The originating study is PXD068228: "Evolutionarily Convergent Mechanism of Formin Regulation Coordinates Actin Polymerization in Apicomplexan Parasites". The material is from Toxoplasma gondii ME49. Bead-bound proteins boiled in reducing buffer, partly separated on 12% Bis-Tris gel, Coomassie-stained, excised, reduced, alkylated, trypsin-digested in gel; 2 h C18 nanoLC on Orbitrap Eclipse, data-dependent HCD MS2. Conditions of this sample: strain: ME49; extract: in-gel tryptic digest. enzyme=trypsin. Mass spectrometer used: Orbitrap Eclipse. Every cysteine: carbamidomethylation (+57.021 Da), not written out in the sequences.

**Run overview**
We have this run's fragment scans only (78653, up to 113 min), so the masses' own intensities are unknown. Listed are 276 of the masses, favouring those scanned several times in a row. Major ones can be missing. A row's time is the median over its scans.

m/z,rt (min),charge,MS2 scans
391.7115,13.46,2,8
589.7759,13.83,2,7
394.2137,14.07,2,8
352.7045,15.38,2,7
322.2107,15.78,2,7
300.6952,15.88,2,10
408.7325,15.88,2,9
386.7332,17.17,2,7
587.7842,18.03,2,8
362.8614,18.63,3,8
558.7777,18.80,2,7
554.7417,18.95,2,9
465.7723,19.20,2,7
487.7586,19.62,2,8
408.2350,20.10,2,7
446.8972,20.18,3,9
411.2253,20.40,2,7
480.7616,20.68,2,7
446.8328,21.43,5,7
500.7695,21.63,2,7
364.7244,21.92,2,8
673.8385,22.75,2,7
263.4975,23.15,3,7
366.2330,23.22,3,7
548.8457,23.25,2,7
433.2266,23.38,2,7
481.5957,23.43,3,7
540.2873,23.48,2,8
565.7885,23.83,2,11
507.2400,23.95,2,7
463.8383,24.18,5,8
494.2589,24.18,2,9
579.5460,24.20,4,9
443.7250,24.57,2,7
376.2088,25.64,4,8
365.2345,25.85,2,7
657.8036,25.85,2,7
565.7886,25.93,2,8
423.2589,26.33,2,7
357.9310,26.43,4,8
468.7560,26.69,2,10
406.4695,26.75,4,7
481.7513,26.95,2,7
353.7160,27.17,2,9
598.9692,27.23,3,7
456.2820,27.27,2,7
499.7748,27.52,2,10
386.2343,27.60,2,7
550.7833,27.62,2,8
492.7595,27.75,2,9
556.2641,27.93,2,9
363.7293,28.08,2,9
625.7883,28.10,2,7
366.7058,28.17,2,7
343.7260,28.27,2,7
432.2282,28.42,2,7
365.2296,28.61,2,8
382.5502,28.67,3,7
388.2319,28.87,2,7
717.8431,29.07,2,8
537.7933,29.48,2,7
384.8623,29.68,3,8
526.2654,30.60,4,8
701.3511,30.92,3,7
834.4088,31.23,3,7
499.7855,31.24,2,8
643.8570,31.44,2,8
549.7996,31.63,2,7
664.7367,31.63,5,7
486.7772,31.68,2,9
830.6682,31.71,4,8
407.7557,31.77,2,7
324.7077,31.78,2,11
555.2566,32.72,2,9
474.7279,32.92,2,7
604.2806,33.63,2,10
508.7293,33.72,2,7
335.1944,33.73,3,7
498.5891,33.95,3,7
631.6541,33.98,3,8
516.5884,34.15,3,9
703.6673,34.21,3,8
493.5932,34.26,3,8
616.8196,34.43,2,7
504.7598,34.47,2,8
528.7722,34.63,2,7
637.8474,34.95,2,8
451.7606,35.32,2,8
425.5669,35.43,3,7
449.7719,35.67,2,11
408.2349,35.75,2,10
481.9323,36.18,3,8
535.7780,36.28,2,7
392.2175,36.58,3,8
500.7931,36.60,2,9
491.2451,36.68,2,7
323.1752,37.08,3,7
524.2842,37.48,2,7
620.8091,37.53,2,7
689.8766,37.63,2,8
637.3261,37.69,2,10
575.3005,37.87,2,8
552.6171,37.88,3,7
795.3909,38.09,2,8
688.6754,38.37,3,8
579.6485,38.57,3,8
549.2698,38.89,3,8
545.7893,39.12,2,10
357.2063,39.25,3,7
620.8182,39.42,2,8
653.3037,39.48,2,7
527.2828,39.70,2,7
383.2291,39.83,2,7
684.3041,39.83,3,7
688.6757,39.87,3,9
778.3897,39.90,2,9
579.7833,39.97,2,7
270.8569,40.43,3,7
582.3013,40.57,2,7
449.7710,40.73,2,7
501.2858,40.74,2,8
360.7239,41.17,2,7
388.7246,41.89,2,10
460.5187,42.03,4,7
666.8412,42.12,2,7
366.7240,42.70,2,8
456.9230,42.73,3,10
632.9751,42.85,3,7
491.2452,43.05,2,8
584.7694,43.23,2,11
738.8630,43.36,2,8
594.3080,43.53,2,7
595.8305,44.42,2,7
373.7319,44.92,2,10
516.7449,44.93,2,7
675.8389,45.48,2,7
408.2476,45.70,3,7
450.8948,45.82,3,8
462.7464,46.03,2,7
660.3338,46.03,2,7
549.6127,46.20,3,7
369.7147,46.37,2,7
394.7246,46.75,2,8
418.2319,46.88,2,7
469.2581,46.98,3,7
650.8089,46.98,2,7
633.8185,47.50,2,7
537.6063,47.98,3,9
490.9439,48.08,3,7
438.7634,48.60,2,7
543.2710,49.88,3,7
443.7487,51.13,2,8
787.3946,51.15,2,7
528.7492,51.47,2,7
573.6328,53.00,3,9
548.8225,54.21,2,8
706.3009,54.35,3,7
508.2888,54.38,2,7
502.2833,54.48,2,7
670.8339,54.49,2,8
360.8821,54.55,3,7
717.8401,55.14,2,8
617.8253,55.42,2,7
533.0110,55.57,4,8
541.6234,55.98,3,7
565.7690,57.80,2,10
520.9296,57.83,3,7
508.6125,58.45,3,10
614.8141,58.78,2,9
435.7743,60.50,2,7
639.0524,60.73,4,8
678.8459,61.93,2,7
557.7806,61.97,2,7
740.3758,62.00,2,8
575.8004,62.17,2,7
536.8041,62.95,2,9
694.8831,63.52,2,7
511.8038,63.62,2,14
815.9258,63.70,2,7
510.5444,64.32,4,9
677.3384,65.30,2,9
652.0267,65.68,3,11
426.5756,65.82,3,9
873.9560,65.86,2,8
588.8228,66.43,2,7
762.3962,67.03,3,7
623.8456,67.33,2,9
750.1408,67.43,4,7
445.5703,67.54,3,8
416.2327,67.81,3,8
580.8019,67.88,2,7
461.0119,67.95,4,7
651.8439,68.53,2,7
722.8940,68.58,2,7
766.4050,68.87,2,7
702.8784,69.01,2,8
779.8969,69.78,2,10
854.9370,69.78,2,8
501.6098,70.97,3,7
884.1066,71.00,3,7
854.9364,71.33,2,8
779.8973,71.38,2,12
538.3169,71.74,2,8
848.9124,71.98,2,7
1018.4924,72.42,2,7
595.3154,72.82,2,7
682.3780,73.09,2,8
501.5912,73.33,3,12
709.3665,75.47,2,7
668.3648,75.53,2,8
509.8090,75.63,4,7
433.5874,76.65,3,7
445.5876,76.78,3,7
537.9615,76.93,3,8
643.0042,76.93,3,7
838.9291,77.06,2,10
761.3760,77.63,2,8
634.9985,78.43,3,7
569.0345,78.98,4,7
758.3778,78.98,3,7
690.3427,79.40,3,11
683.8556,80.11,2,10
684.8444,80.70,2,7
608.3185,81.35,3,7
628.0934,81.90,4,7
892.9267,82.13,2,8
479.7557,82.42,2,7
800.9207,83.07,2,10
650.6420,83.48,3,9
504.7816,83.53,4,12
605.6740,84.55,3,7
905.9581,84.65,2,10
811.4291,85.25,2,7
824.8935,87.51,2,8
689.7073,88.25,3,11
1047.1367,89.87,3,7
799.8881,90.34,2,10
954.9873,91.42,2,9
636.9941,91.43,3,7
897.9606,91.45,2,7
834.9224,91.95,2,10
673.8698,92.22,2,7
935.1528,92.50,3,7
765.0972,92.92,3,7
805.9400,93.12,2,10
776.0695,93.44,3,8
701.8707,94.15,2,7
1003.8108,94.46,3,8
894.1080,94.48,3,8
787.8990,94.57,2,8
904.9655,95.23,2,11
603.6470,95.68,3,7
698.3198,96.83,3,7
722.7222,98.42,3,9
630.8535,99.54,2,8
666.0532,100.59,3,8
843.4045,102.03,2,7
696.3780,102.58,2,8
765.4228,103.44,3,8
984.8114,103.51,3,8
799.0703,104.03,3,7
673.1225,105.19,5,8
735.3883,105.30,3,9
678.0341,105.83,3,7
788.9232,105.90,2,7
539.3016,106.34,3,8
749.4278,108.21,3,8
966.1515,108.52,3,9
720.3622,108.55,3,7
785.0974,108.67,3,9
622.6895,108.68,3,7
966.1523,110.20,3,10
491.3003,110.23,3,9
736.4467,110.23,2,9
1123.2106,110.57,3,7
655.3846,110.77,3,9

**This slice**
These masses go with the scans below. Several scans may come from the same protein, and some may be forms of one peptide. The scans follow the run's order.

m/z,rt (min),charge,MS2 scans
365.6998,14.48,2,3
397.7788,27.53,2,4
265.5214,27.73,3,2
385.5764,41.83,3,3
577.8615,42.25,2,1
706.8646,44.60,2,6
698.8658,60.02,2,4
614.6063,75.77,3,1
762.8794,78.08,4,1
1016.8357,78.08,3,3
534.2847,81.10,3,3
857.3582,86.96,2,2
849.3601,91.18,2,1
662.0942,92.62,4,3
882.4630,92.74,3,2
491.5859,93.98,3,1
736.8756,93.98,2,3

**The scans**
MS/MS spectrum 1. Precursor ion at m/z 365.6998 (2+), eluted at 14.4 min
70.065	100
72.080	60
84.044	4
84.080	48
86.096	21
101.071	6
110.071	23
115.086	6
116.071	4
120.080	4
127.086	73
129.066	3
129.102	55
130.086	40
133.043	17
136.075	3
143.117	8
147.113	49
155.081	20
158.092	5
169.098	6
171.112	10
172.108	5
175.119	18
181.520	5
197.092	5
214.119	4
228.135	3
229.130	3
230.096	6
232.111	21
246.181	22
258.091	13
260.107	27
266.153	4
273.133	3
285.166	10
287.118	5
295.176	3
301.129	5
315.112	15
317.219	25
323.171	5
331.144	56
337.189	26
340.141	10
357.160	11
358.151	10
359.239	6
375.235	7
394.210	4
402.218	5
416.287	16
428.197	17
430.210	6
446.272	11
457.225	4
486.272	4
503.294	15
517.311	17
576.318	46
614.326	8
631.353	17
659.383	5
Proposed peptide: GPCVAVK
Reliability: 99%
Other contenders: none close
Source protein: Ribosomal L1p/L10e family protein (TGRH88_053730, A0A7J6JZQ0)
Ion assignments: 70.065 [immonium P], 127.086 [a2+], 72.080 [immonium V], 331.144 [int. CVA], 129.102 [y1-H2O+], 147.113 [y1+], 84.080 [immonium K-NH3], 576.318 [y5+], 130.086 [y1-NH3+], 260.107 [int. CV], 337.189 [y6++], 317.219 [y3+], 246.181 [y2+], 232.111 [int. CV-CO], 155.081 [b2+], 133.043 [immonium C(cam)], 428.197 [int. PCVA], 416.287 [y4+], 315.112 [b3+], 258.091 [int. PC], 357.160 [int. PCV], 171.112 [int. VA], 143.117 [int. VA-CO], 230.096 [int. PC-CO], 430.210 [int. CVAV], 287.118 [a3+]
Likely interfering peptide: VNASLAR (2+, m/z 365.71): 175.119 [y1+], 214.119 [b2+], 359.239 [y3+], 446.272 [y4+], 517.311 [y5+], 631.353 [y6+]

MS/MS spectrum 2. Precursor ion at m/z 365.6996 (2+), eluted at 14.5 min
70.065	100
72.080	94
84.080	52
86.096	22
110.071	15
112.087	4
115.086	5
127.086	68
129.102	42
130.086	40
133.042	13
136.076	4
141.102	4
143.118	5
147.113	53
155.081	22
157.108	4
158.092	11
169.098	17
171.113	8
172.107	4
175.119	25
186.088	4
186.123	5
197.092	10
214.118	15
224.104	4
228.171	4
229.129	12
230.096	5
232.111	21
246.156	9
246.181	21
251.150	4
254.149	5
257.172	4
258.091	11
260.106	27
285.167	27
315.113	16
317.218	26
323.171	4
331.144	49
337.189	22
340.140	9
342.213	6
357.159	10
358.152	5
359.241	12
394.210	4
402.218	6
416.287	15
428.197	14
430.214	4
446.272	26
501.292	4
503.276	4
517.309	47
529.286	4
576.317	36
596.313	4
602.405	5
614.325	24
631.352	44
The same precursor as scan 1 and at about the same time. Shared peaks include scan 1's b2+, b3+, y1+, y2+, y3+, y4+, y5+ and y6++.
Proposed peptide: GPCVAVK
Reliability: 99%
Other contenders: none close
Source protein: Ribosomal L1p/L10e family protein (TGRH88_053730, A0A7J6JZQ0)
Ion assignments: 70.065 [immonium P], 72.080 [immonium V], 127.086 [a2+], 147.113 [y1+], 84.080 [immonium K-NH3], 331.144 [int. CVA], 129.102 [y1-H2O+], 130.086 [y1-NH3+], 576.317 [y5+], 260.106 [int. CV], 317.218 [y3+], 155.081 [b2+], 337.189 [y6++], 246.181 [y2+], 232.111 [int. CV-CO], 315.113 [b3+], 416.287 [y4+], 428.197 [int. PCVA], 133.042 [immonium C(cam)], 258.091 [int. PC], 357.159 [int. PCV], 171.113 [int. VA], 143.118 [int. VA-CO], 230.096 [int. PC-CO], 228.171 [y2-H2O+], 430.214 [int. CVAV]
Likely interfering peptide: VNASLAR (2+, m/z 365.71): 175.119 [y1+], 214.118 [b2+], 246.156 [y2+], 359.241 [y3+], 446.272 [y4+], 517.309 [y5+], 631.352 [y6+]

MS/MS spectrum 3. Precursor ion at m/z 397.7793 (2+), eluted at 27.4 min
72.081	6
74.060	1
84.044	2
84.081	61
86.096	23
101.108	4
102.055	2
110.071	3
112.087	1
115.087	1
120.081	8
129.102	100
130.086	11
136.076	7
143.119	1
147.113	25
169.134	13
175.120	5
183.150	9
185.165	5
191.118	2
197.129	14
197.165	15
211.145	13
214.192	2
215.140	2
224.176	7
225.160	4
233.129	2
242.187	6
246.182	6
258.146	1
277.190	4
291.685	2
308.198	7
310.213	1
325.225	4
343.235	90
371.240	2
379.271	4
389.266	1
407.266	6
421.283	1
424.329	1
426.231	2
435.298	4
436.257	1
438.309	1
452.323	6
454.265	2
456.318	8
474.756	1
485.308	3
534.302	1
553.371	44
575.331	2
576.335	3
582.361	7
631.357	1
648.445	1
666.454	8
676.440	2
Proposed peptide: KLPLPVK
Reliability: 99%
Other contenders: none close
Source protein: Ribosomal L1p/L10e family protein (TGRH88_053730, A0A7J6JZQ0)
Ion assignments: 129.102 [y1-H2O+], 343.235 [y3+], 84.081 [immonium K-NH3], 553.371 [y5+], 147.113 [y1+], 86.096 [immonium L/I], 197.129 [int. PV], 169.134 [int. PV-CO], 211.145 [int. LP], 130.086 [y1-NH3+], 183.150 [int. LP-CO], 666.454 [y6+], 456.318 [y4+], 224.176 [b2-H2O+], 308.198 [int. PLP], 452.323 [b4+], 242.187 [b2+], 246.182 [y2+], 407.266 [int. PLPV], 72.081 [immonium V], 225.160 [b2-NH3+], 435.298 [b4-NH3+], 325.225 [y3-H2O+], 101.108 [a1+], 277.190 [y5++], 214.192 [a2+], 310.213 [int. LPV], 648.445 [b6+], 421.283 [int. LPLP], 438.309 [y4-H2O+], 389.266 [precursor-NH3++], 424.329 [a4+]

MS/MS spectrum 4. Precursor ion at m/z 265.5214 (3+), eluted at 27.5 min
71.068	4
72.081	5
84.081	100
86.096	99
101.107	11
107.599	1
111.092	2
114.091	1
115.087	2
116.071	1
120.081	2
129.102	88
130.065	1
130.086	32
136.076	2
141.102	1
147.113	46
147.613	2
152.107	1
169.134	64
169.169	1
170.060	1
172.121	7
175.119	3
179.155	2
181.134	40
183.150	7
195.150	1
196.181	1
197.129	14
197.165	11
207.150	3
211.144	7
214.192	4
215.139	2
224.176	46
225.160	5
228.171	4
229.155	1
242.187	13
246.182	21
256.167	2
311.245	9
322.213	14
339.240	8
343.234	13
Same neutral mass as scan 3, at another charge and at about the same time. The peaks in common include that scan's b2+, y1+, y2+ and y3+.
Proposed peptide: KLPLPVK
Reliability: 95%
Other contenders: none close
Source protein: Ribosomal L1p/L10e family protein (TGRH88_053730, A0A7J6JZQ0)
Ion assignments: 84.081 [immonium K-NH3], 86.096 [immonium L/I], 129.102 [y1-H2O+], 169.134 [int. PV-CO], 224.176 [b2-H2O+], 147.113 [y1+], 130.086 [y1-NH3+], 246.182 [y2+], 197.129 [int. PV], 322.213 [b3-NH3+], 242.187 [b2+], 343.234 [y3+], 101.107 [a1+], 311.245 [a3+], 339.240 [b3+], 211.144 [int. LP], 183.150 [int. LP-CO], 172.121 [y3++], 72.081 [immonium V], 225.160 [b2-NH3+], 228.171 [y2-H2O+], 214.192 [a2+], 229.155 [y2-NH3+]

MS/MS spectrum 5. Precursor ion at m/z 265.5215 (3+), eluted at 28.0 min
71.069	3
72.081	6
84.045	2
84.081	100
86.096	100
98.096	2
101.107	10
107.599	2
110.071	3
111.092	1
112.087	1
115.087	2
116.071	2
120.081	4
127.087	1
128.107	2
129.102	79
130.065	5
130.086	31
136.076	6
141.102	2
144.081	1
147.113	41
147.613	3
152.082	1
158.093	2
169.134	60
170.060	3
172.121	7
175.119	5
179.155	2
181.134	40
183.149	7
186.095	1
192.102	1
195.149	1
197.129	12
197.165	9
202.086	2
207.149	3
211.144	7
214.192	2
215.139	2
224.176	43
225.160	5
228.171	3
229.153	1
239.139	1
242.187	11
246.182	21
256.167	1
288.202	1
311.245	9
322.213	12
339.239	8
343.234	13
The same precursor as scan 4 and at about the same time. The peaks in common include that scan's b2+, b3+, y1+, y2+, y3+ and y3++.
Proposed peptide: KLPLPVK
Reliability: 90%
Other contenders: none close
Source protein: Ribosomal L1p/L10e family protein (TGRH88_053730, A0A7J6JZQ0)
Ion assignments: 86.096 [immonium L/I], 84.081 [immonium K-NH3], 129.102 [y1-H2O+], 169.134 [int. PV-CO], 224.176 [b2-H2O+], 147.113 [y1+], 130.086 [y1-NH3+], 246.182 [y2+], 343.234 [y3+], 322.213 [b3-NH3+], 197.129 [int. PV], 242.187 [b2+], 101.107 [a1+], 311.245 [a3+], 339.239 [b3+], 211.144 [int. LP], 183.149 [int. LP-CO], 172.121 [y3++], 72.081 [immonium V], 225.160 [b2-NH3+], 228.171 [y2-H2O+], 214.192 [a2+], 229.153 [y2-NH3+]

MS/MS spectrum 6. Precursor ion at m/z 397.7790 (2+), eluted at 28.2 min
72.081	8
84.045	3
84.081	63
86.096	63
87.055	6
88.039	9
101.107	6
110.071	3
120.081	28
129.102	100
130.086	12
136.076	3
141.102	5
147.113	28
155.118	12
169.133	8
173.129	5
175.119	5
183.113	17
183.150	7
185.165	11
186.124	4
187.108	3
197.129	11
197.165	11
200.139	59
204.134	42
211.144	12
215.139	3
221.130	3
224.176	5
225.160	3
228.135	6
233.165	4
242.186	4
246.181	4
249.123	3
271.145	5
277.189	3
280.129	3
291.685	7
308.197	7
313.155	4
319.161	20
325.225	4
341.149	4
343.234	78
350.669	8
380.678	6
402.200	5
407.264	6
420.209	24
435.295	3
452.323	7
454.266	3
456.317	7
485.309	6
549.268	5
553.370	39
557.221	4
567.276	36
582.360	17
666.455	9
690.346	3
The same precursor as scan 3. The peaks in common include that scan's b4+, y1+, y2+, y3+, y4+, y5+, y5++ and y6+.
Proposed peptide: KLPLPVK
Reliability: 99%
Other contenders: none close
Source protein: Ribosomal L1p/L10e family protein (TGRH88_053730, A0A7J6JZQ0)
Ion assignments: 129.102 [y1-H2O+], 343.234 [y3+], 86.096 [immonium L/I], 84.081 [immonium K-NH3], 553.370 [y5+], 147.113 [y1+], 130.086 [y1-NH3+], 666.455 [y6+], 72.081 [immonium V], 308.197 [int. PLP], 456.317 [y4+], 452.323 [b4+], 407.264 [int. PLPV], 101.107 [a1+], 224.176 [b2-H2O+], 246.181 [y2+], 242.186 [b2+], 325.225 [y3-H2O+], 435.295 [b4-NH3+], 225.160 [b2-NH3+], 277.189 [y5++]

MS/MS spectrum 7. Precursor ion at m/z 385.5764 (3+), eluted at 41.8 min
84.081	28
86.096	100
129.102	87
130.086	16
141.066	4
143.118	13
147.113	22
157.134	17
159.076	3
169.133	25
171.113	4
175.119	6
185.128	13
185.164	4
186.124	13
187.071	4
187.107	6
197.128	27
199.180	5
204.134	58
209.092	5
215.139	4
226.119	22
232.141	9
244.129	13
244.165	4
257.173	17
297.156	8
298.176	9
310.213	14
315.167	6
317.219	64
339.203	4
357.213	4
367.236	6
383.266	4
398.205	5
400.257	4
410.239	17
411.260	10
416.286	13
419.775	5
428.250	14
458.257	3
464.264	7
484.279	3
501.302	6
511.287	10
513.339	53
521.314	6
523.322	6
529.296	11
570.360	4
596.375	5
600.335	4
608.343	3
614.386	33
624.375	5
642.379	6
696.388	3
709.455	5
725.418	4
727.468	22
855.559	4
Proposed peptide: IADKLTPVLGK
Reliability: 99%
Other contenders: none close
Source protein: Ribosomal L1p/L10e family protein (TGRH88_053730, A0A7J6JZQ0)
Ion assignments: 86.096 [immonium L/I], 129.102 [y1-H2O+], 317.219 [y3+], 204.134 [y2+], 513.339 [y5+], 614.386 [y6+], 84.081 [immonium K-NH3], 197.128 [int. PV], 169.133 [int. PV-CO], 147.113 [y1+], 727.468 [y7+], 410.239 [b4-H2O+], 257.173 [y5++], 157.134 [a2+], 130.086 [y1-NH3+], 428.250 [b4+], 310.213 [int. PVL], 416.286 [y4+], 244.129 [int. DK], 186.124 [y2-H2O+], 185.128 [b2+], 143.118 [int. LG-CO], 411.260 [int. LTPV], 298.176 [int. TPV], 315.167 [int. ADK], 367.236 [int. PVLG], 521.314 [y10++], 187.107 [y2-NH3+], 523.322 [b5-H2O+], 642.379 [b6+], 709.455 [y7-H2O+], 624.375 [b6-H2O+], 596.375 [y6-H2O+], 419.775 [y8-NH3++], 400.257 [a4+], 187.071 [int. AD], 855.559 [y8+], 171.113 [int. LG], 357.213 [int. DKL], 215.139 [int. LT], 458.257 [int. DKLT], 159.076 [int. AD-CO]

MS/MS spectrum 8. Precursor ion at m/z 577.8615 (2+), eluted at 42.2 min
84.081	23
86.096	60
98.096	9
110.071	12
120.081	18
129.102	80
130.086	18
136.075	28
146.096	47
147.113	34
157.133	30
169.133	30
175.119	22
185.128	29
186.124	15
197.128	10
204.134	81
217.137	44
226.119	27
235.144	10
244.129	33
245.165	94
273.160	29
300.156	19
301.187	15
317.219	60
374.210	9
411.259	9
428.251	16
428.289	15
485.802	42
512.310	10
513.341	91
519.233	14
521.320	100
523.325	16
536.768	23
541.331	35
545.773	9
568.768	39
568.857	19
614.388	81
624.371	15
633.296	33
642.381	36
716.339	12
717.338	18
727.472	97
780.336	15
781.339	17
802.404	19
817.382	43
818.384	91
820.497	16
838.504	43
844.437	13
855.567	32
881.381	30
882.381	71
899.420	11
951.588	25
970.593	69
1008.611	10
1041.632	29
The same neutral mass as scan 7, in a different charge state and at about the same time. Recurring here: scan 7's y1+, y2+, y3+, y5+, y6+, y7+, y8+ and y10++.
Proposed peptide: IADKLTPVLGK
Reliability: 99%
Other contenders: none close
Source protein: Ribosomal L1p/L10e family protein (TGRH88_053730, A0A7J6JZQ0)
Ion assignments: 521.320 [y10++], 727.472 [y7+], 513.341 [y5+], 204.134 [y2+], 614.388 [y6+], 129.102 [y1-H2O+], 970.593 [y9+], 86.096 [immonium L/I], 317.219 [y3+], 838.504 [b8+], 485.802 [y9++], 642.381 [b6+], 541.331 [b5+], 147.113 [y1+], 244.129 [int. DK], 855.567 [y8+], 157.133 [a2+], 169.133 [int. PV-CO], 1041.632 [y10+], 185.128 [b2+], 951.588 [b9+], 84.081 [immonium K-NH3], 300.156 [b3+], 568.857 [precursor-H2O++], 130.086 [y1-NH3+], 523.325 [b5-H2O+], 820.497 [b8-H2O+], 428.251 [b4+], 186.124 [y2-H2O+], 624.371 [b6-H2O+], 428.289 [y8++], 1008.611 [b10+], 197.128 [int. PV], 512.310 [y10-H2O++], 411.259 [int. LTPV]

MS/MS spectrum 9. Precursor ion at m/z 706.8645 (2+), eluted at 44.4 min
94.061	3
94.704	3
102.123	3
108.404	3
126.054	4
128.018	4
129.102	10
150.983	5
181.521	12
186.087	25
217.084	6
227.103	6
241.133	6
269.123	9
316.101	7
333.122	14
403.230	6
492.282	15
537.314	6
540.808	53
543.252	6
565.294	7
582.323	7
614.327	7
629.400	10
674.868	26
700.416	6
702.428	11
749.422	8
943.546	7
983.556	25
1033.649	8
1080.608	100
Proposed peptide: ANM(ox)PPEQLLANAK
Reliability: 90%
Other contenders: none close
Source protein: Ribosomal L1p/L10e family protein (TGRH88_053730, A0A7J6JZQ0)
Ion assignments: 1080.608 [y10+], 540.808 [y10++], 674.868 [precursor-CH4SO++], 983.556 [y9+], 186.087 [b2+], 492.282 [y9++], 333.122 [b3+], 629.400 [y6+], 129.102 [y1-H2O+], 269.123 [b3-CH4SO+], 614.327 [y11++], 582.323 [y11-CH4SO++], 316.101 [b3-NH3+], 227.103 [int. PE], 403.230 [y4+]

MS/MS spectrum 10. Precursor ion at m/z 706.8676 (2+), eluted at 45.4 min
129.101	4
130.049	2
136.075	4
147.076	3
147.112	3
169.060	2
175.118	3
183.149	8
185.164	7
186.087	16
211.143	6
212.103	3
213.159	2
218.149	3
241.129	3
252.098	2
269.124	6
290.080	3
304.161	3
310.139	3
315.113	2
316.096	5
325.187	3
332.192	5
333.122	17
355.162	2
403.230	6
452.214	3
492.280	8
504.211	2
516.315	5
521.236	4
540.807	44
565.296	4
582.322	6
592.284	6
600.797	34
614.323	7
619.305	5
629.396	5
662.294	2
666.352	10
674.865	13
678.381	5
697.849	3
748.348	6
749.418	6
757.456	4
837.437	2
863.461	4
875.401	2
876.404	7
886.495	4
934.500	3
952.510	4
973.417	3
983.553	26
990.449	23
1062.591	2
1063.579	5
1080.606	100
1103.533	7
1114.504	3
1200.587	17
Same precursor as scan 9. Shared peaks include scan 9's b3+, y4+, y6+, y9+, y9++, y10+, y10++ and y11++.
Proposed peptide: ANM(ox)PPEQLLANAK
Reliability: 99%
Other contenders: none close
Source protein: Ribosomal L1p/L10e family protein (TGRH88_053730, A0A7J6JZQ0)
Ion assignments: 1080.606 [y10+], 540.807 [y10++], 983.553 [y9+], 333.122 [b3+], 186.087 [b2+], 674.865 [precursor-CH4SO++], 492.280 [y9++], 614.323 [y11++], 582.322 [y11-CH4SO++], 403.230 [y4+], 269.124 [b3-CH4SO+], 678.381 [int. PPEQLL], 1063.579 [y10-NH3+], 316.096 [b3-NH3+], 516.315 [y5+], 332.192 [y3+], 629.396 [y6+], 129.101 [y1-H2O+], 757.456 [y7+], 886.495 [y8+], 565.296 [int. PPEQL], 147.112 [y1+], 452.214 [int. PPEQ], 218.149 [y2+], 1062.591 [y10-H2O+], 355.162 [int. PEQ], 169.060 [b2-NH3+], 315.113 [b3-H2O+]

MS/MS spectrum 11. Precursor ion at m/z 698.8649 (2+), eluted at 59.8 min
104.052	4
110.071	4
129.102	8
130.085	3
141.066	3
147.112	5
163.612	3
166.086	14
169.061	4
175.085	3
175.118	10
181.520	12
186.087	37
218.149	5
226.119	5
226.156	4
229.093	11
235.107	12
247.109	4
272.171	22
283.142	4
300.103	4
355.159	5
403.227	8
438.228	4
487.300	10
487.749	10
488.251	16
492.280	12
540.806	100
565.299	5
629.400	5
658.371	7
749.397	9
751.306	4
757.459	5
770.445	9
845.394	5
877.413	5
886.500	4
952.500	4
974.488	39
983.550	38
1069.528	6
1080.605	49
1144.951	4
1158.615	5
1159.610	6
Relative to scan 9, this peptide measures about 16.00 Da lighter. Shared peaks include scan 9's b2+, y4+, y6+, y9+, y9++, y10+ and y10++.
Proposed peptide: ANMPPEQLLANAK
Reliability: 99%
Other contenders: none close
Source protein: Ribosomal L1p/L10e family protein (TGRH88_053730, A0A7J6JZQ0)
Ion assignments: 540.806 [y10++], 1080.605 [y10+], 983.550 [y9+], 186.087 [b2+], 492.280 [y9++], 129.102 [y1-H2O+], 403.227 [y4+], 629.400 [y6+], 147.112 [y1+], 757.459 [y7+], 565.299 [int. PPEQL], 218.149 [y2+], 355.159 [int. PEQ], 169.061 [b2-NH3+], 886.500 [y8+], 751.306 [b7-NH3+], 104.052 [immonium M], 300.103 [b3-NH3+], 130.085 [y1-NH3+]

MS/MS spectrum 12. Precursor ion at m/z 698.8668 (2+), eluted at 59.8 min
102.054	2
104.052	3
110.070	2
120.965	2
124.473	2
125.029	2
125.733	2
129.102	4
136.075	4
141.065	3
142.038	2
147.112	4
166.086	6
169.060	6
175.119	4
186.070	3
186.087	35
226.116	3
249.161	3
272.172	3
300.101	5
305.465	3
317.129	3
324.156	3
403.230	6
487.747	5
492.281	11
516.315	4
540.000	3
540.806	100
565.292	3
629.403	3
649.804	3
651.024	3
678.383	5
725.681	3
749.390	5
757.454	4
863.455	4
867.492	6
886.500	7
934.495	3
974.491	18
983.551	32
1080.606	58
Same precursor as scan 11 and at about the same time. Recurring here: scan 11's y4+, y6+, y7+, y8+, y9+, y9++, y10+ and y10++.
Proposed peptide: ANMPPEQLLANAK
Reliability: 99%
Other contenders: none close
Source protein: Ribosomal L1p/L10e family protein (TGRH88_053730, A0A7J6JZQ0)
Ion assignments: 540.806 [y10++], 1080.606 [y10+], 186.087 [b2+], 983.551 [y9+], 492.281 [y9++], 886.500 [y8+], 403.230 [y4+], 169.060 [b2-NH3+], 300.101 [b3-NH3+], 678.383 [int. PPEQLL], 147.112 [y1+], 516.315 [y5+], 757.454 [y7+], 129.102 [y1-H2O+], 104.052 [immonium M], 317.129 [b3+], 629.403 [y6+], 324.156 [int. PPE], 102.054 [immonium E]

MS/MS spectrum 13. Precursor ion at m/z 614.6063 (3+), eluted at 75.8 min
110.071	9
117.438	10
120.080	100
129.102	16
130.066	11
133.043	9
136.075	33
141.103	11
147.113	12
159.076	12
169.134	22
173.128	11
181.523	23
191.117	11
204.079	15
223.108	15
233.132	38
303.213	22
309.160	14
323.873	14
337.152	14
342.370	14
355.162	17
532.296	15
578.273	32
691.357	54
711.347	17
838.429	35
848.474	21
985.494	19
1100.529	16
Proposed peptide: M(ox)LCASYDFFLCDRK
Reliability: 99%
Other contenders: none close
Source protein: Ribosomal L1p/L10e family protein (TGRH88_053730, A0A7J6JZQ0)
Ion assignments: 120.080 [immonium F], 691.357 [y5+], 233.132 [a2+], 838.429 [y6+], 136.075 [immonium Y], 578.273 [y4+], 303.213 [y2+], 985.494 [y7+], 1100.529 [y8+], 129.102 [y1-H2O+], 159.076 [int. AS], 147.113 [y1+], 133.043 [immonium C(cam)]

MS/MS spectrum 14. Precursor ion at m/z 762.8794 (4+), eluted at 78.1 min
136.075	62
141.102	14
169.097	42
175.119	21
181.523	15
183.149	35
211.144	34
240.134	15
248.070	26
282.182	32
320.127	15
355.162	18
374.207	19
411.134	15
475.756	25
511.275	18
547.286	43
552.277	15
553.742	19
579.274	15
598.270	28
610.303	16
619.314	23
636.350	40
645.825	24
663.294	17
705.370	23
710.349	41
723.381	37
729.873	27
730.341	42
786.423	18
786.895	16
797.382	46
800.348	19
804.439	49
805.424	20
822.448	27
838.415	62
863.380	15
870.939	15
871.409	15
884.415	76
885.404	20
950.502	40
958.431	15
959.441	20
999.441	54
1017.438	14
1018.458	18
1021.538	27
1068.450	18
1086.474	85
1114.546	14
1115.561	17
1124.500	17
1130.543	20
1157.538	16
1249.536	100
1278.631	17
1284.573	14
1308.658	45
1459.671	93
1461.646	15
Proposed peptide: NTIHAVSVQATDAPALPIYSDSSYTEAAR
Reliability: 99%
Other contenders: none close
Source protein: Ribosomal L1p/L10e family protein (TGRH88_053730, A0A7J6JZQ0)
Ion assignments: 1249.536 [y11+], 1459.671 [y13+], 1086.474 [y10+], 884.415 [y8+], 136.075 [immonium Y], 999.441 [y9+], 804.439 [b8-H2O+], 797.382 [y7+], 1308.658 [b13+], 547.286 [y5+], 730.341 [y13++], 169.097 [int. AP], 710.349 [y6+], 636.350 [b6+], 950.502 [b9+], 723.381 [b7+], 183.149 [int. LP-CO], 211.144 [int. LP], 282.182 [int. PAL], 729.873 [b15-H2O++], 822.448 [b8+], 1021.538 [b10+], 475.756 [b9++], 645.825 [b13-H2O++], 619.314 [b12++], 705.370 [b7-H2O+], 175.119 [y1+], 805.424 [b8-NH3+], 374.207 [int. PIY], 355.162 [int. DAPA], 511.275 [b10++], 610.303 [b12-H2O++], 240.134 [int. APA], 141.102 [int. AP-CO]

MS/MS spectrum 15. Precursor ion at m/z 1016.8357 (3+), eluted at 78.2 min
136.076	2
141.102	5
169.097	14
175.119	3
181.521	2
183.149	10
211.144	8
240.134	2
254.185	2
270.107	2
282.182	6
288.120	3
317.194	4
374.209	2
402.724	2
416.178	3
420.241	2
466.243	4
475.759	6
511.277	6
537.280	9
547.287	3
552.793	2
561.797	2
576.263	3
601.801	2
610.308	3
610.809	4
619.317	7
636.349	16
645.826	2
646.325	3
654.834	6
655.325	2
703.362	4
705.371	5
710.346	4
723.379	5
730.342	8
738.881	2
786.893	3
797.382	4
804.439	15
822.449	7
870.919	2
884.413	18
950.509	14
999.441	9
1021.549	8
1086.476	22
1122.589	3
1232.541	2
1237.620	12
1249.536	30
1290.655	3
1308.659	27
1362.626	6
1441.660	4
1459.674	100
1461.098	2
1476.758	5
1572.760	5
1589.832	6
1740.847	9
Same neutral mass as scan 14, at another charge and at about the same time. Shared peaks include scan 14's y6+, y7+, y8+, y9+, y10+, y11+, y13+ and y13++.
Proposed peptide: NTIHAVSVQATDAPALPIYSDSSYTEAAR
Reliability: 99%
Other contenders: none close
Source protein: Ribosomal L1p/L10e family protein (TGRH88_053730, A0A7J6JZQ0)
Ion assignments: 1459.674 [y13+], 1249.536 [y11+], 1308.659 [b13+], 1086.476 [y10+], 884.413 [y8+], 636.349 [b6+], 804.439 [b8-H2O+], 169.097 [int. AP], 950.509 [b9+], 1237.620 [b12+], 183.149 [int. LP-CO], 1740.847 [y16+], 999.441 [y9+], 537.280 [b5+], 730.342 [y13++], 211.144 [int. LP], 1021.549 [b10+], 619.317 [b12++], 822.449 [b8+], 475.759 [b9++], 1589.832 [b16+], 511.277 [b10++], 282.182 [int. PAL], 1362.626 [y12+], 654.834 [b13++], 723.379 [b7+], 1572.760 [y14+], 141.102 [int. AP-CO], 1476.758 [b15+], 705.371 [b7-H2O+], 466.243 [b4+], 797.382 [y7+], 1441.660 [y13-H2O+], 610.809 [b12-H2O++ M+1], 317.194 [y3+], 703.362 [b14++], 710.346 [y6+], 175.119 [y1+], 646.325 [b13-NH3++], 416.178 [int. QATD], 288.120 [int. ATD], 1122.589 [b11+], 1290.655 [b13-H2O+], 786.893 [y14++], 610.308 [b12-H2O++], 547.287 [y5+], 240.134 [int. APA], 870.919 [y16++], 374.209 [int. PIY], 738.881 [b15++], 270.107 [int. ATD-H2O], 561.797 [b11++], 552.793 [b11-H2O++], 136.076 [immonium Y], 645.826 [b13-H2O++], 402.724 [b8-H2O++]

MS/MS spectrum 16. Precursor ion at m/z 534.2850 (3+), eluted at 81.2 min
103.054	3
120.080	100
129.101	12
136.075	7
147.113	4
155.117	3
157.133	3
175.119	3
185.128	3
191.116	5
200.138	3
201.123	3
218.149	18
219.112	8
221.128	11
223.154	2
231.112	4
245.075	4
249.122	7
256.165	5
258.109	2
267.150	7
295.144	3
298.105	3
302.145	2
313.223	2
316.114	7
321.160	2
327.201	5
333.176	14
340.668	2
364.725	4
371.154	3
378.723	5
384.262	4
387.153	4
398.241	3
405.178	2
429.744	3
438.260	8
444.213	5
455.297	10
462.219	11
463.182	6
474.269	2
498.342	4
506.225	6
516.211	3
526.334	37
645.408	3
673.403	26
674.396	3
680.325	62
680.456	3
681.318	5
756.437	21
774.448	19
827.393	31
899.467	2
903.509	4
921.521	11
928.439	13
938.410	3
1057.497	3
Proposed peptide: KALAAAFTFFAEDAK
Reliability: 99%
Other contenders: none close
Source protein: Ribosomal L1p/L10e family protein (TGRH88_053730, A0A7J6JZQ0)
Ion assignments: 120.080 [immonium F], 680.325 [y6+], 526.334 [b6+], 827.393 [y7+], 673.403 [b7+], 756.437 [b8-H2O+], 774.448 [b8+], 218.149 [y2+], 333.176 [y3+], 928.439 [y8+], 129.101 [y1-H2O+], 462.219 [y4+], 221.128 [int. FT-CO], 921.521 [b9+], 455.297 [b5+], 219.112 [int. AF], 249.122 [int. FT], 267.150 [int. FF-CO], 316.114 [int. AED], 463.182 [int. FAED], 256.165 [int. ALA], 327.201 [int. ALAA], 191.116 [int. AF-CO], 378.723 [b8-H2O++], 444.213 [y4-H2O+], 384.262 [b4+], 245.075 [int. ED], 231.112 [int. FT-H2O], 498.342 [a6+], 147.113 [y1+], 387.153 [int. AEDA], 903.509 [b9-H2O+], 295.144 [int. FF], 200.138 [b2+], 185.128 [int. AL], 157.133 [int. AL-CO], 645.408 [a7+], 298.105 [int. AED-H2O], 201.123 [y2-NH3+], 1057.497 [y9-H2O+], 340.668 [y6++], 313.223 [b3+]

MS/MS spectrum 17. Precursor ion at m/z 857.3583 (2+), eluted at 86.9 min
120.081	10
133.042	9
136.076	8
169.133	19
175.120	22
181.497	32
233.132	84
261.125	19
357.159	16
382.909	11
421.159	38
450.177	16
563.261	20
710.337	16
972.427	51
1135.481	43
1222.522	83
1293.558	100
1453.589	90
Relative to scan 13, this peptide measures about 128.10 Da lighter. Shifted by that mass: that scan's y2+ to 175.120 (y1+ here), y4+ to 450.177 (y3+ here), y5+ to 563.261 (y4+ here), y6+ to 710.337 (y5+ here), y8+ to 972.427 (y7+ here).
Proposed peptide: M(ox)LCASYDFFLCDR
Reliability: 99%
Other contenders: none close
Source protein: Ribosomal L1p/L10e family protein (TGRH88_053730, A0A7J6JZQ0)
Ion assignments: 1293.558 [y10+], 1453.589 [y11+], 233.132 [a2+], 1222.522 [y9+], 972.427 [y7+], 1135.481 [y8+], 421.159 [b3+], 175.120 [y1+], 563.261 [y4+], 261.125 [b2+], 450.177 [y3+], 710.337 [y5+], 357.159 [b3-CH4SO+], 120.081 [immonium F], 133.042 [immonium C(cam)], 136.076 [immonium Y]

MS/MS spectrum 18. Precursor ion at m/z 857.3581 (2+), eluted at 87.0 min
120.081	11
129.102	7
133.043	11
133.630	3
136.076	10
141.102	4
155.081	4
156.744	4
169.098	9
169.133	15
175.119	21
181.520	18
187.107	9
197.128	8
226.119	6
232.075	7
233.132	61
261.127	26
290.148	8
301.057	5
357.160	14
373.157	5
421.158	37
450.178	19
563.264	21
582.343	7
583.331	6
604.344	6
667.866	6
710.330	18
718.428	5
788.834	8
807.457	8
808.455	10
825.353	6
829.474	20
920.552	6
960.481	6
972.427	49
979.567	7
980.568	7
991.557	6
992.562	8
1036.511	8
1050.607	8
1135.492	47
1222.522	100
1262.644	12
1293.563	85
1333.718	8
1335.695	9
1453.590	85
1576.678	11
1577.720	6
Same precursor as scan 17 and at about the same time. Recurring here: scan 17's y3+, y4+, y5+, y7+, y8+, y9+, y10+ and y11+.
Proposed peptide: M(ox)LCASYDFFLCDR
Reliability: 98%
Other contenders: none close
Source protein: Ribosomal L1p/L10e family protein (TGRH88_053730, A0A7J6JZQ0)
Ion assignments: 1222.522 [y9+], 1293.563 [y10+], 1453.590 [y11+], 233.132 [a2+], 972.427 [y7+], 1135.492 [y8+], 421.158 [b3+], 261.127 [b2+], 175.119 [y1+], 563.264 [y4+], 450.178 [y3+], 710.330 [y5+], 357.160 [b3-CH4SO+], 133.043 [immonium C(cam)], 120.081 [immonium F], 136.076 [immonium Y], 290.148 [y2+], 197.128 [b2-CH4SO+], 232.075 [int. CA]

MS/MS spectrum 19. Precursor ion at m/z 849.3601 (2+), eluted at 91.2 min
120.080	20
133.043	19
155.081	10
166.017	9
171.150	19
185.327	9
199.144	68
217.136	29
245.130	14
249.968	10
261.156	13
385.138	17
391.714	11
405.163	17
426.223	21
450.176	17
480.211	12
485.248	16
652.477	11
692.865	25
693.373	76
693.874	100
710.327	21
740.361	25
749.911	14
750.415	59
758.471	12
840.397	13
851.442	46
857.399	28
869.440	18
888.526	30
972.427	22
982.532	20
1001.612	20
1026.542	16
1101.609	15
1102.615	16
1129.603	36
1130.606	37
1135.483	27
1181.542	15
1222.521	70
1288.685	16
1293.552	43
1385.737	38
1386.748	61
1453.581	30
Relative to scan 18, this peptide measures about 16.00 Da lighter. Recurring here: scan 18's y3+, y5+, y7+, y8+, y9+, y10+ and y11+. Shifted by that mass: that scan's b2+ to 245.130, b3+ to 405.163.
Proposed peptide: MLCASYDFFLCDR
Reliability: 99%
Other contenders: none close
Source protein: Ribosomal L1p/L10e family protein (TGRH88_053730, A0A7J6JZQ0)
Ion assignments: 1222.521 [y9+], 1293.552 [y10+], 1453.581 [y11+], 217.136 [a2+], 857.399 [y6+], 1135.483 [y8+], 972.427 [y7+], 710.327 [y5+], 120.080 [immonium F], 133.043 [immonium C(cam)], 405.163 [b3+], 450.176 [y3+], 245.130 [b2+]

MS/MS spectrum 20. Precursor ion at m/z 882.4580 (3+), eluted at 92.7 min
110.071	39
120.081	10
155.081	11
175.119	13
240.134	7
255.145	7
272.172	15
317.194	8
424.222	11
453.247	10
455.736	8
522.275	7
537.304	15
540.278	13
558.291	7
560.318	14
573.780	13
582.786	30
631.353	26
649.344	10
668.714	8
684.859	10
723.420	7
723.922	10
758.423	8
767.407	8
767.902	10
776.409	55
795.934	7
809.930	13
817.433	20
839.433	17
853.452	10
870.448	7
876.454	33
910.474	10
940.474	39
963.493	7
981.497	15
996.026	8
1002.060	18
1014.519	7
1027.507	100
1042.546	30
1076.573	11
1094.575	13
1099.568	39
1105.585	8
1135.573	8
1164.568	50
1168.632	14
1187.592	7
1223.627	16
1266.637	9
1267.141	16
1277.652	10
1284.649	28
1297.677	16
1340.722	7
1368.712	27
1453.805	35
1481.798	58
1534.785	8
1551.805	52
Proposed peptide: LSSTNVRPALEEALHSTCFFLPR
Reliability: 99%
Other contenders: none close
Source protein: Ribosomal L1p/L10e family protein (TGRH88_053730, A0A7J6JZQ0)
Ion assignments: 1027.507 [y8+], 1481.798 [b14+], 1164.568 [y9+], 110.071 [immonium H], 940.474 [y7+], 1453.805 [a14+], 876.454 [precursor-H2O+++], 582.786 [y9++], 1368.712 [b13+], 839.433 [y6+], 1267.141 [y22++ M+1], 1297.677 [b12+], 272.172 [y2+], 1168.632 [b11+], 573.780 [y9-H2O++], 809.930 [b15++], 175.119 [y1+], 684.859 [b13++], 853.452 [b16++], 1277.652 [y10+], 120.081 [immonium F], 649.344 [b12++], 1266.637 [y22++], 758.423 [b7+], 255.145 [y2-NH3+], 1187.592 [b21++], 1340.722 [a13+]
Likely interfering peptide: QGTASLPSPAAIPGLGQGPQWATAAAAR (3+, m/z 882.47): 317.194 [y3+], 558.291 [b6+], 560.318 [y6+], 631.353 [y7+], 817.433 [y8+], 981.497 [b11+], 1042.546 [y10+], 1099.568 [y11+], 1284.649 [y13+], 1551.805 [y16+]

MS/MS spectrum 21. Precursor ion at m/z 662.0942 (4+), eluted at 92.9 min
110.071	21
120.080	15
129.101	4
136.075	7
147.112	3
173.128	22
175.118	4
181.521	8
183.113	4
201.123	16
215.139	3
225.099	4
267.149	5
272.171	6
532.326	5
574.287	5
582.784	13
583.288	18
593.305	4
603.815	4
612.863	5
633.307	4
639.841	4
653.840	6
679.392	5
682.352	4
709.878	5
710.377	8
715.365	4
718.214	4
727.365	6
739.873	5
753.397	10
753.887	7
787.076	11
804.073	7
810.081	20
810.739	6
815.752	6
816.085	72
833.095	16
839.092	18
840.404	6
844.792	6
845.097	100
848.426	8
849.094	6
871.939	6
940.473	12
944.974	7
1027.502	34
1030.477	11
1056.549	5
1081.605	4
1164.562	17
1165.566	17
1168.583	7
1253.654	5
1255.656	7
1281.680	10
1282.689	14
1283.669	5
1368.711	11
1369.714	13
Same neutral mass as scan 20, at another charge and at about the same time. The peaks in common include that scan's b13+, y1+, y2+, y7+, y8+, y9+ and y9++.
Proposed peptide: LSSTNVRPALEEALHSTCFFLPR
Reliability: 90%
Other contenders: none close
Source protein: Ribosomal L1p/L10e family protein (TGRH88_053730, A0A7J6JZQ0)
Ion assignments: 1027.502 [y8+], 173.128 [a2+], 110.071 [immonium H], 583.288 [y9++ M+1], 1165.566 [y9+ M+1], 1164.562 [y9+], 201.123 [b2+], 120.080 [immonium F], 582.784 [y9++], 1369.714 [b13+ M+1], 940.473 [y7+], 1368.711 [b13+], 815.752 [y21+++], 272.171 [y2+], 679.392 [y5+], 532.326 [y4+], 183.113 [b2-H2O+], 175.118 [y1+]

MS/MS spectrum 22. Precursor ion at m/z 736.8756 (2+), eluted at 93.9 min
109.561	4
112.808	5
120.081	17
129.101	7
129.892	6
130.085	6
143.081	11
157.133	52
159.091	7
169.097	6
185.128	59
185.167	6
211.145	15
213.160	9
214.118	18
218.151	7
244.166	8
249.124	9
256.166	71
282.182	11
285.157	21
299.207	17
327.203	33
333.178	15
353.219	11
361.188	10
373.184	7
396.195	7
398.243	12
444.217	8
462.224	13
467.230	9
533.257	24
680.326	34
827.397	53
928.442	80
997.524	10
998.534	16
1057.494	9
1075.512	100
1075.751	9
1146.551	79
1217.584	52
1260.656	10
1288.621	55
Relative to scan 16, this peptide measures about 128.10 Da lighter. Recurring here: scan 16's y2+, y3+, y4+, y6+, y7+ and y8+. Shifted by that mass: that scan's b3+ to 185.128 (b2+ here), b4+ to 256.166 (b3+ here), b5+ to 327.203 (b4+ here), b6+ to 398.243 (b5+ here).
Proposed peptide: ALAAAFTFFAEDAK
Reliability: 99%
Other contenders: none close
Source protein: Ribosomal L1p/L10e family protein (TGRH88_053730, A0A7J6JZQ0)
Ion assignments: 1075.512 [y9+], 928.442 [y8+], 1146.551 [y10+], 256.166 [b3+], 185.128 [b2+], 1288.621 [y12+], 827.397 [y7+], 157.133 [a2+], 1217.584 [y11+], 680.326 [y6+], 327.203 [b4+], 533.257 [y5+], 214.118 [int. AAA], 299.207 [a4+], 120.081 [immonium F], 333.178 [y3+], 462.224 [y4+], 398.243 [b5+], 143.081 [int. AA], 361.188 [int. AAAF], 249.124 [int. FT], 467.230 [int. AFTF], 1057.494 [y9-H2O+], 396.195 [int. FTF], 129.101 [y1-H2O+], 218.151 [y2+], 130.085 [y1-NH3+]

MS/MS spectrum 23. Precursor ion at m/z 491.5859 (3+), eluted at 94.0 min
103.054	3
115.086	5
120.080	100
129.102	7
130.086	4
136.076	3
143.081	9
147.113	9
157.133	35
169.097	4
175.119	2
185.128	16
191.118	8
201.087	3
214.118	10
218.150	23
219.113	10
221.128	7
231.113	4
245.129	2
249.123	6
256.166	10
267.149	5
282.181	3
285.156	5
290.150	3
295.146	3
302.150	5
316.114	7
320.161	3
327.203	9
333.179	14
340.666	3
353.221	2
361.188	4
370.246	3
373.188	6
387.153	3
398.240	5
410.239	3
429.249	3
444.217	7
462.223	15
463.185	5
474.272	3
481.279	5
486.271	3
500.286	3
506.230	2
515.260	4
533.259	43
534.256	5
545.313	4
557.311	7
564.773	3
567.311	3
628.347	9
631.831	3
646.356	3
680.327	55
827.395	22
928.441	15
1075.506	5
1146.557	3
The same neutral mass as scan 22, in a different charge state and at about the same time. Recurring here: that scan's y3+, y4+, y5+, y6+, y7+, y8+, y9+ and y10+.
Proposed peptide: ALAAAFTFFAEDAK
Reliability: 99%
Other contenders: none close
Source protein: Ribosomal L1p/L10e family protein (TGRH88_053730, A0A7J6JZQ0)
Ion assignments: 120.080 [immonium F], 680.327 [y6+], 533.259 [y5+], 157.133 [a2+], 218.150 [y2+], 827.395 [y7+], 185.128 [b2+], 928.441 [y8+], 462.223 [y4+], 333.179 [y3+], 214.118 [int. AAA], 219.113 [int. AF], 256.166 [b3+], 143.081 [int. AA], 327.203 [b4+], 147.113 [y1+], 628.347 [b7-H2O+], 191.118 [int. AF-CO], 221.128 [int. FT-CO], 129.102 [y1-H2O+], 316.114 [int. AED], 249.123 [int. FT], 267.149 [int. FF-CO], 398.240 [b5+], 1075.506 [y9+], 115.086 [int. AA-CO], 302.150 [int. AFT-H2O], 463.185 [int. FAED], 361.188 [int. AAAF], 545.313 [b6+], 231.113 [int. FT-H2O], 130.086 [y1-NH3+], 370.246 [a5+], 290.150 [int. AAF], 320.161 [int. AFT], 1146.557 [y10+], 564.773 [y10-H2O++], 646.356 [b7+], 201.087 [int. AE], 340.666 [y6++], 295.146 [int. FF], 387.153 [int. AEDA]

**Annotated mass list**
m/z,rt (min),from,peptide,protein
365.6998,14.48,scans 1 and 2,GPCVAVK,Ribosomal L1p/L10e family protein (A0A7J6JZQ0)
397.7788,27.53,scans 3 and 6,KLPLPVK,Ribosomal L1p/L10e family protein (A0A7J6JZQ0)
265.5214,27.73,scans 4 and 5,KLPLPVK,Ribosomal L1p/L10e family protein (A0A7J6JZQ0)
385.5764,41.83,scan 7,IADKLTPVLGK,Ribosomal L1p/L10e family protein (A0A7J6JZQ0)
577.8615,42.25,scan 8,IADKLTPVLGK,Ribosomal L1p/L10e family protein (A0A7J6JZQ0)
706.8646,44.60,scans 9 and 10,ANM(ox)PPEQLLANAK,Ribosomal L1p/L10e family protein (A0A7J6JZQ0)
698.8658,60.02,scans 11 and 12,ANMPPEQLLANAK,Ribosomal L1p/L10e family protein (A0A7J6JZQ0)
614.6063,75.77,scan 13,M(ox)LCASYDFFLCDRK,Ribosomal L1p/L10e family protein (A0A7J6JZQ0)
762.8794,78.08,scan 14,NTIHAVSVQATDAPALPIYSDSSYTEAAR,Ribosomal L1p/L10e family protein (A0A7J6JZQ0)
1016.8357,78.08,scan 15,NTIHAVSVQATDAPALPIYSDSSYTEAAR,Ribosomal L1p/L10e family protein (A0A7J6JZQ0)
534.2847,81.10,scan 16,KALAAAFTFFAEDAK,Ribosomal L1p/L10e family protein (A0A7J6JZQ0)
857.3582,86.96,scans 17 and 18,M(ox)LCASYDFFLCDR,Ribosomal L1p/L10e family protein (A0A7J6JZQ0)
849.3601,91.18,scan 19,MLCASYDFFLCDR,Ribosomal L1p/L10e family protein (A0A7J6JZQ0)
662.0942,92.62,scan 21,LSSTNVRPALEEALHSTCFFLPR,Ribosomal L1p/L10e family protein (A0A7J6JZQ0)
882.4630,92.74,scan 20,LSSTNVRPALEEALHSTCFFLPR,Ribosomal L1p/L10e family protein (A0A7J6JZQ0)
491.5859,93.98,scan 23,ALAAAFTFFAEDAK,Ribosomal L1p/L10e family protein (A0A7J6JZQ0)
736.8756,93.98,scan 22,ALAAAFTFFAEDAK,Ribosomal L1p/L10e family protein (A0A7J6JZQ0)

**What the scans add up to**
- Scans 1, 2, 3, 4, 5, 6, 7, 8, 9, 10, 11, 12, 13, 14, 15, 16, 17, 18, 19, 20, 21, 22 and 23: 10 peptides of Ribosomal L1p/L10e family protein (TGRH88_053730, A0A7J6JZQ0). These scans cover residues 225-249, 256-292, 296-323 and 326-354 of its 469 residues.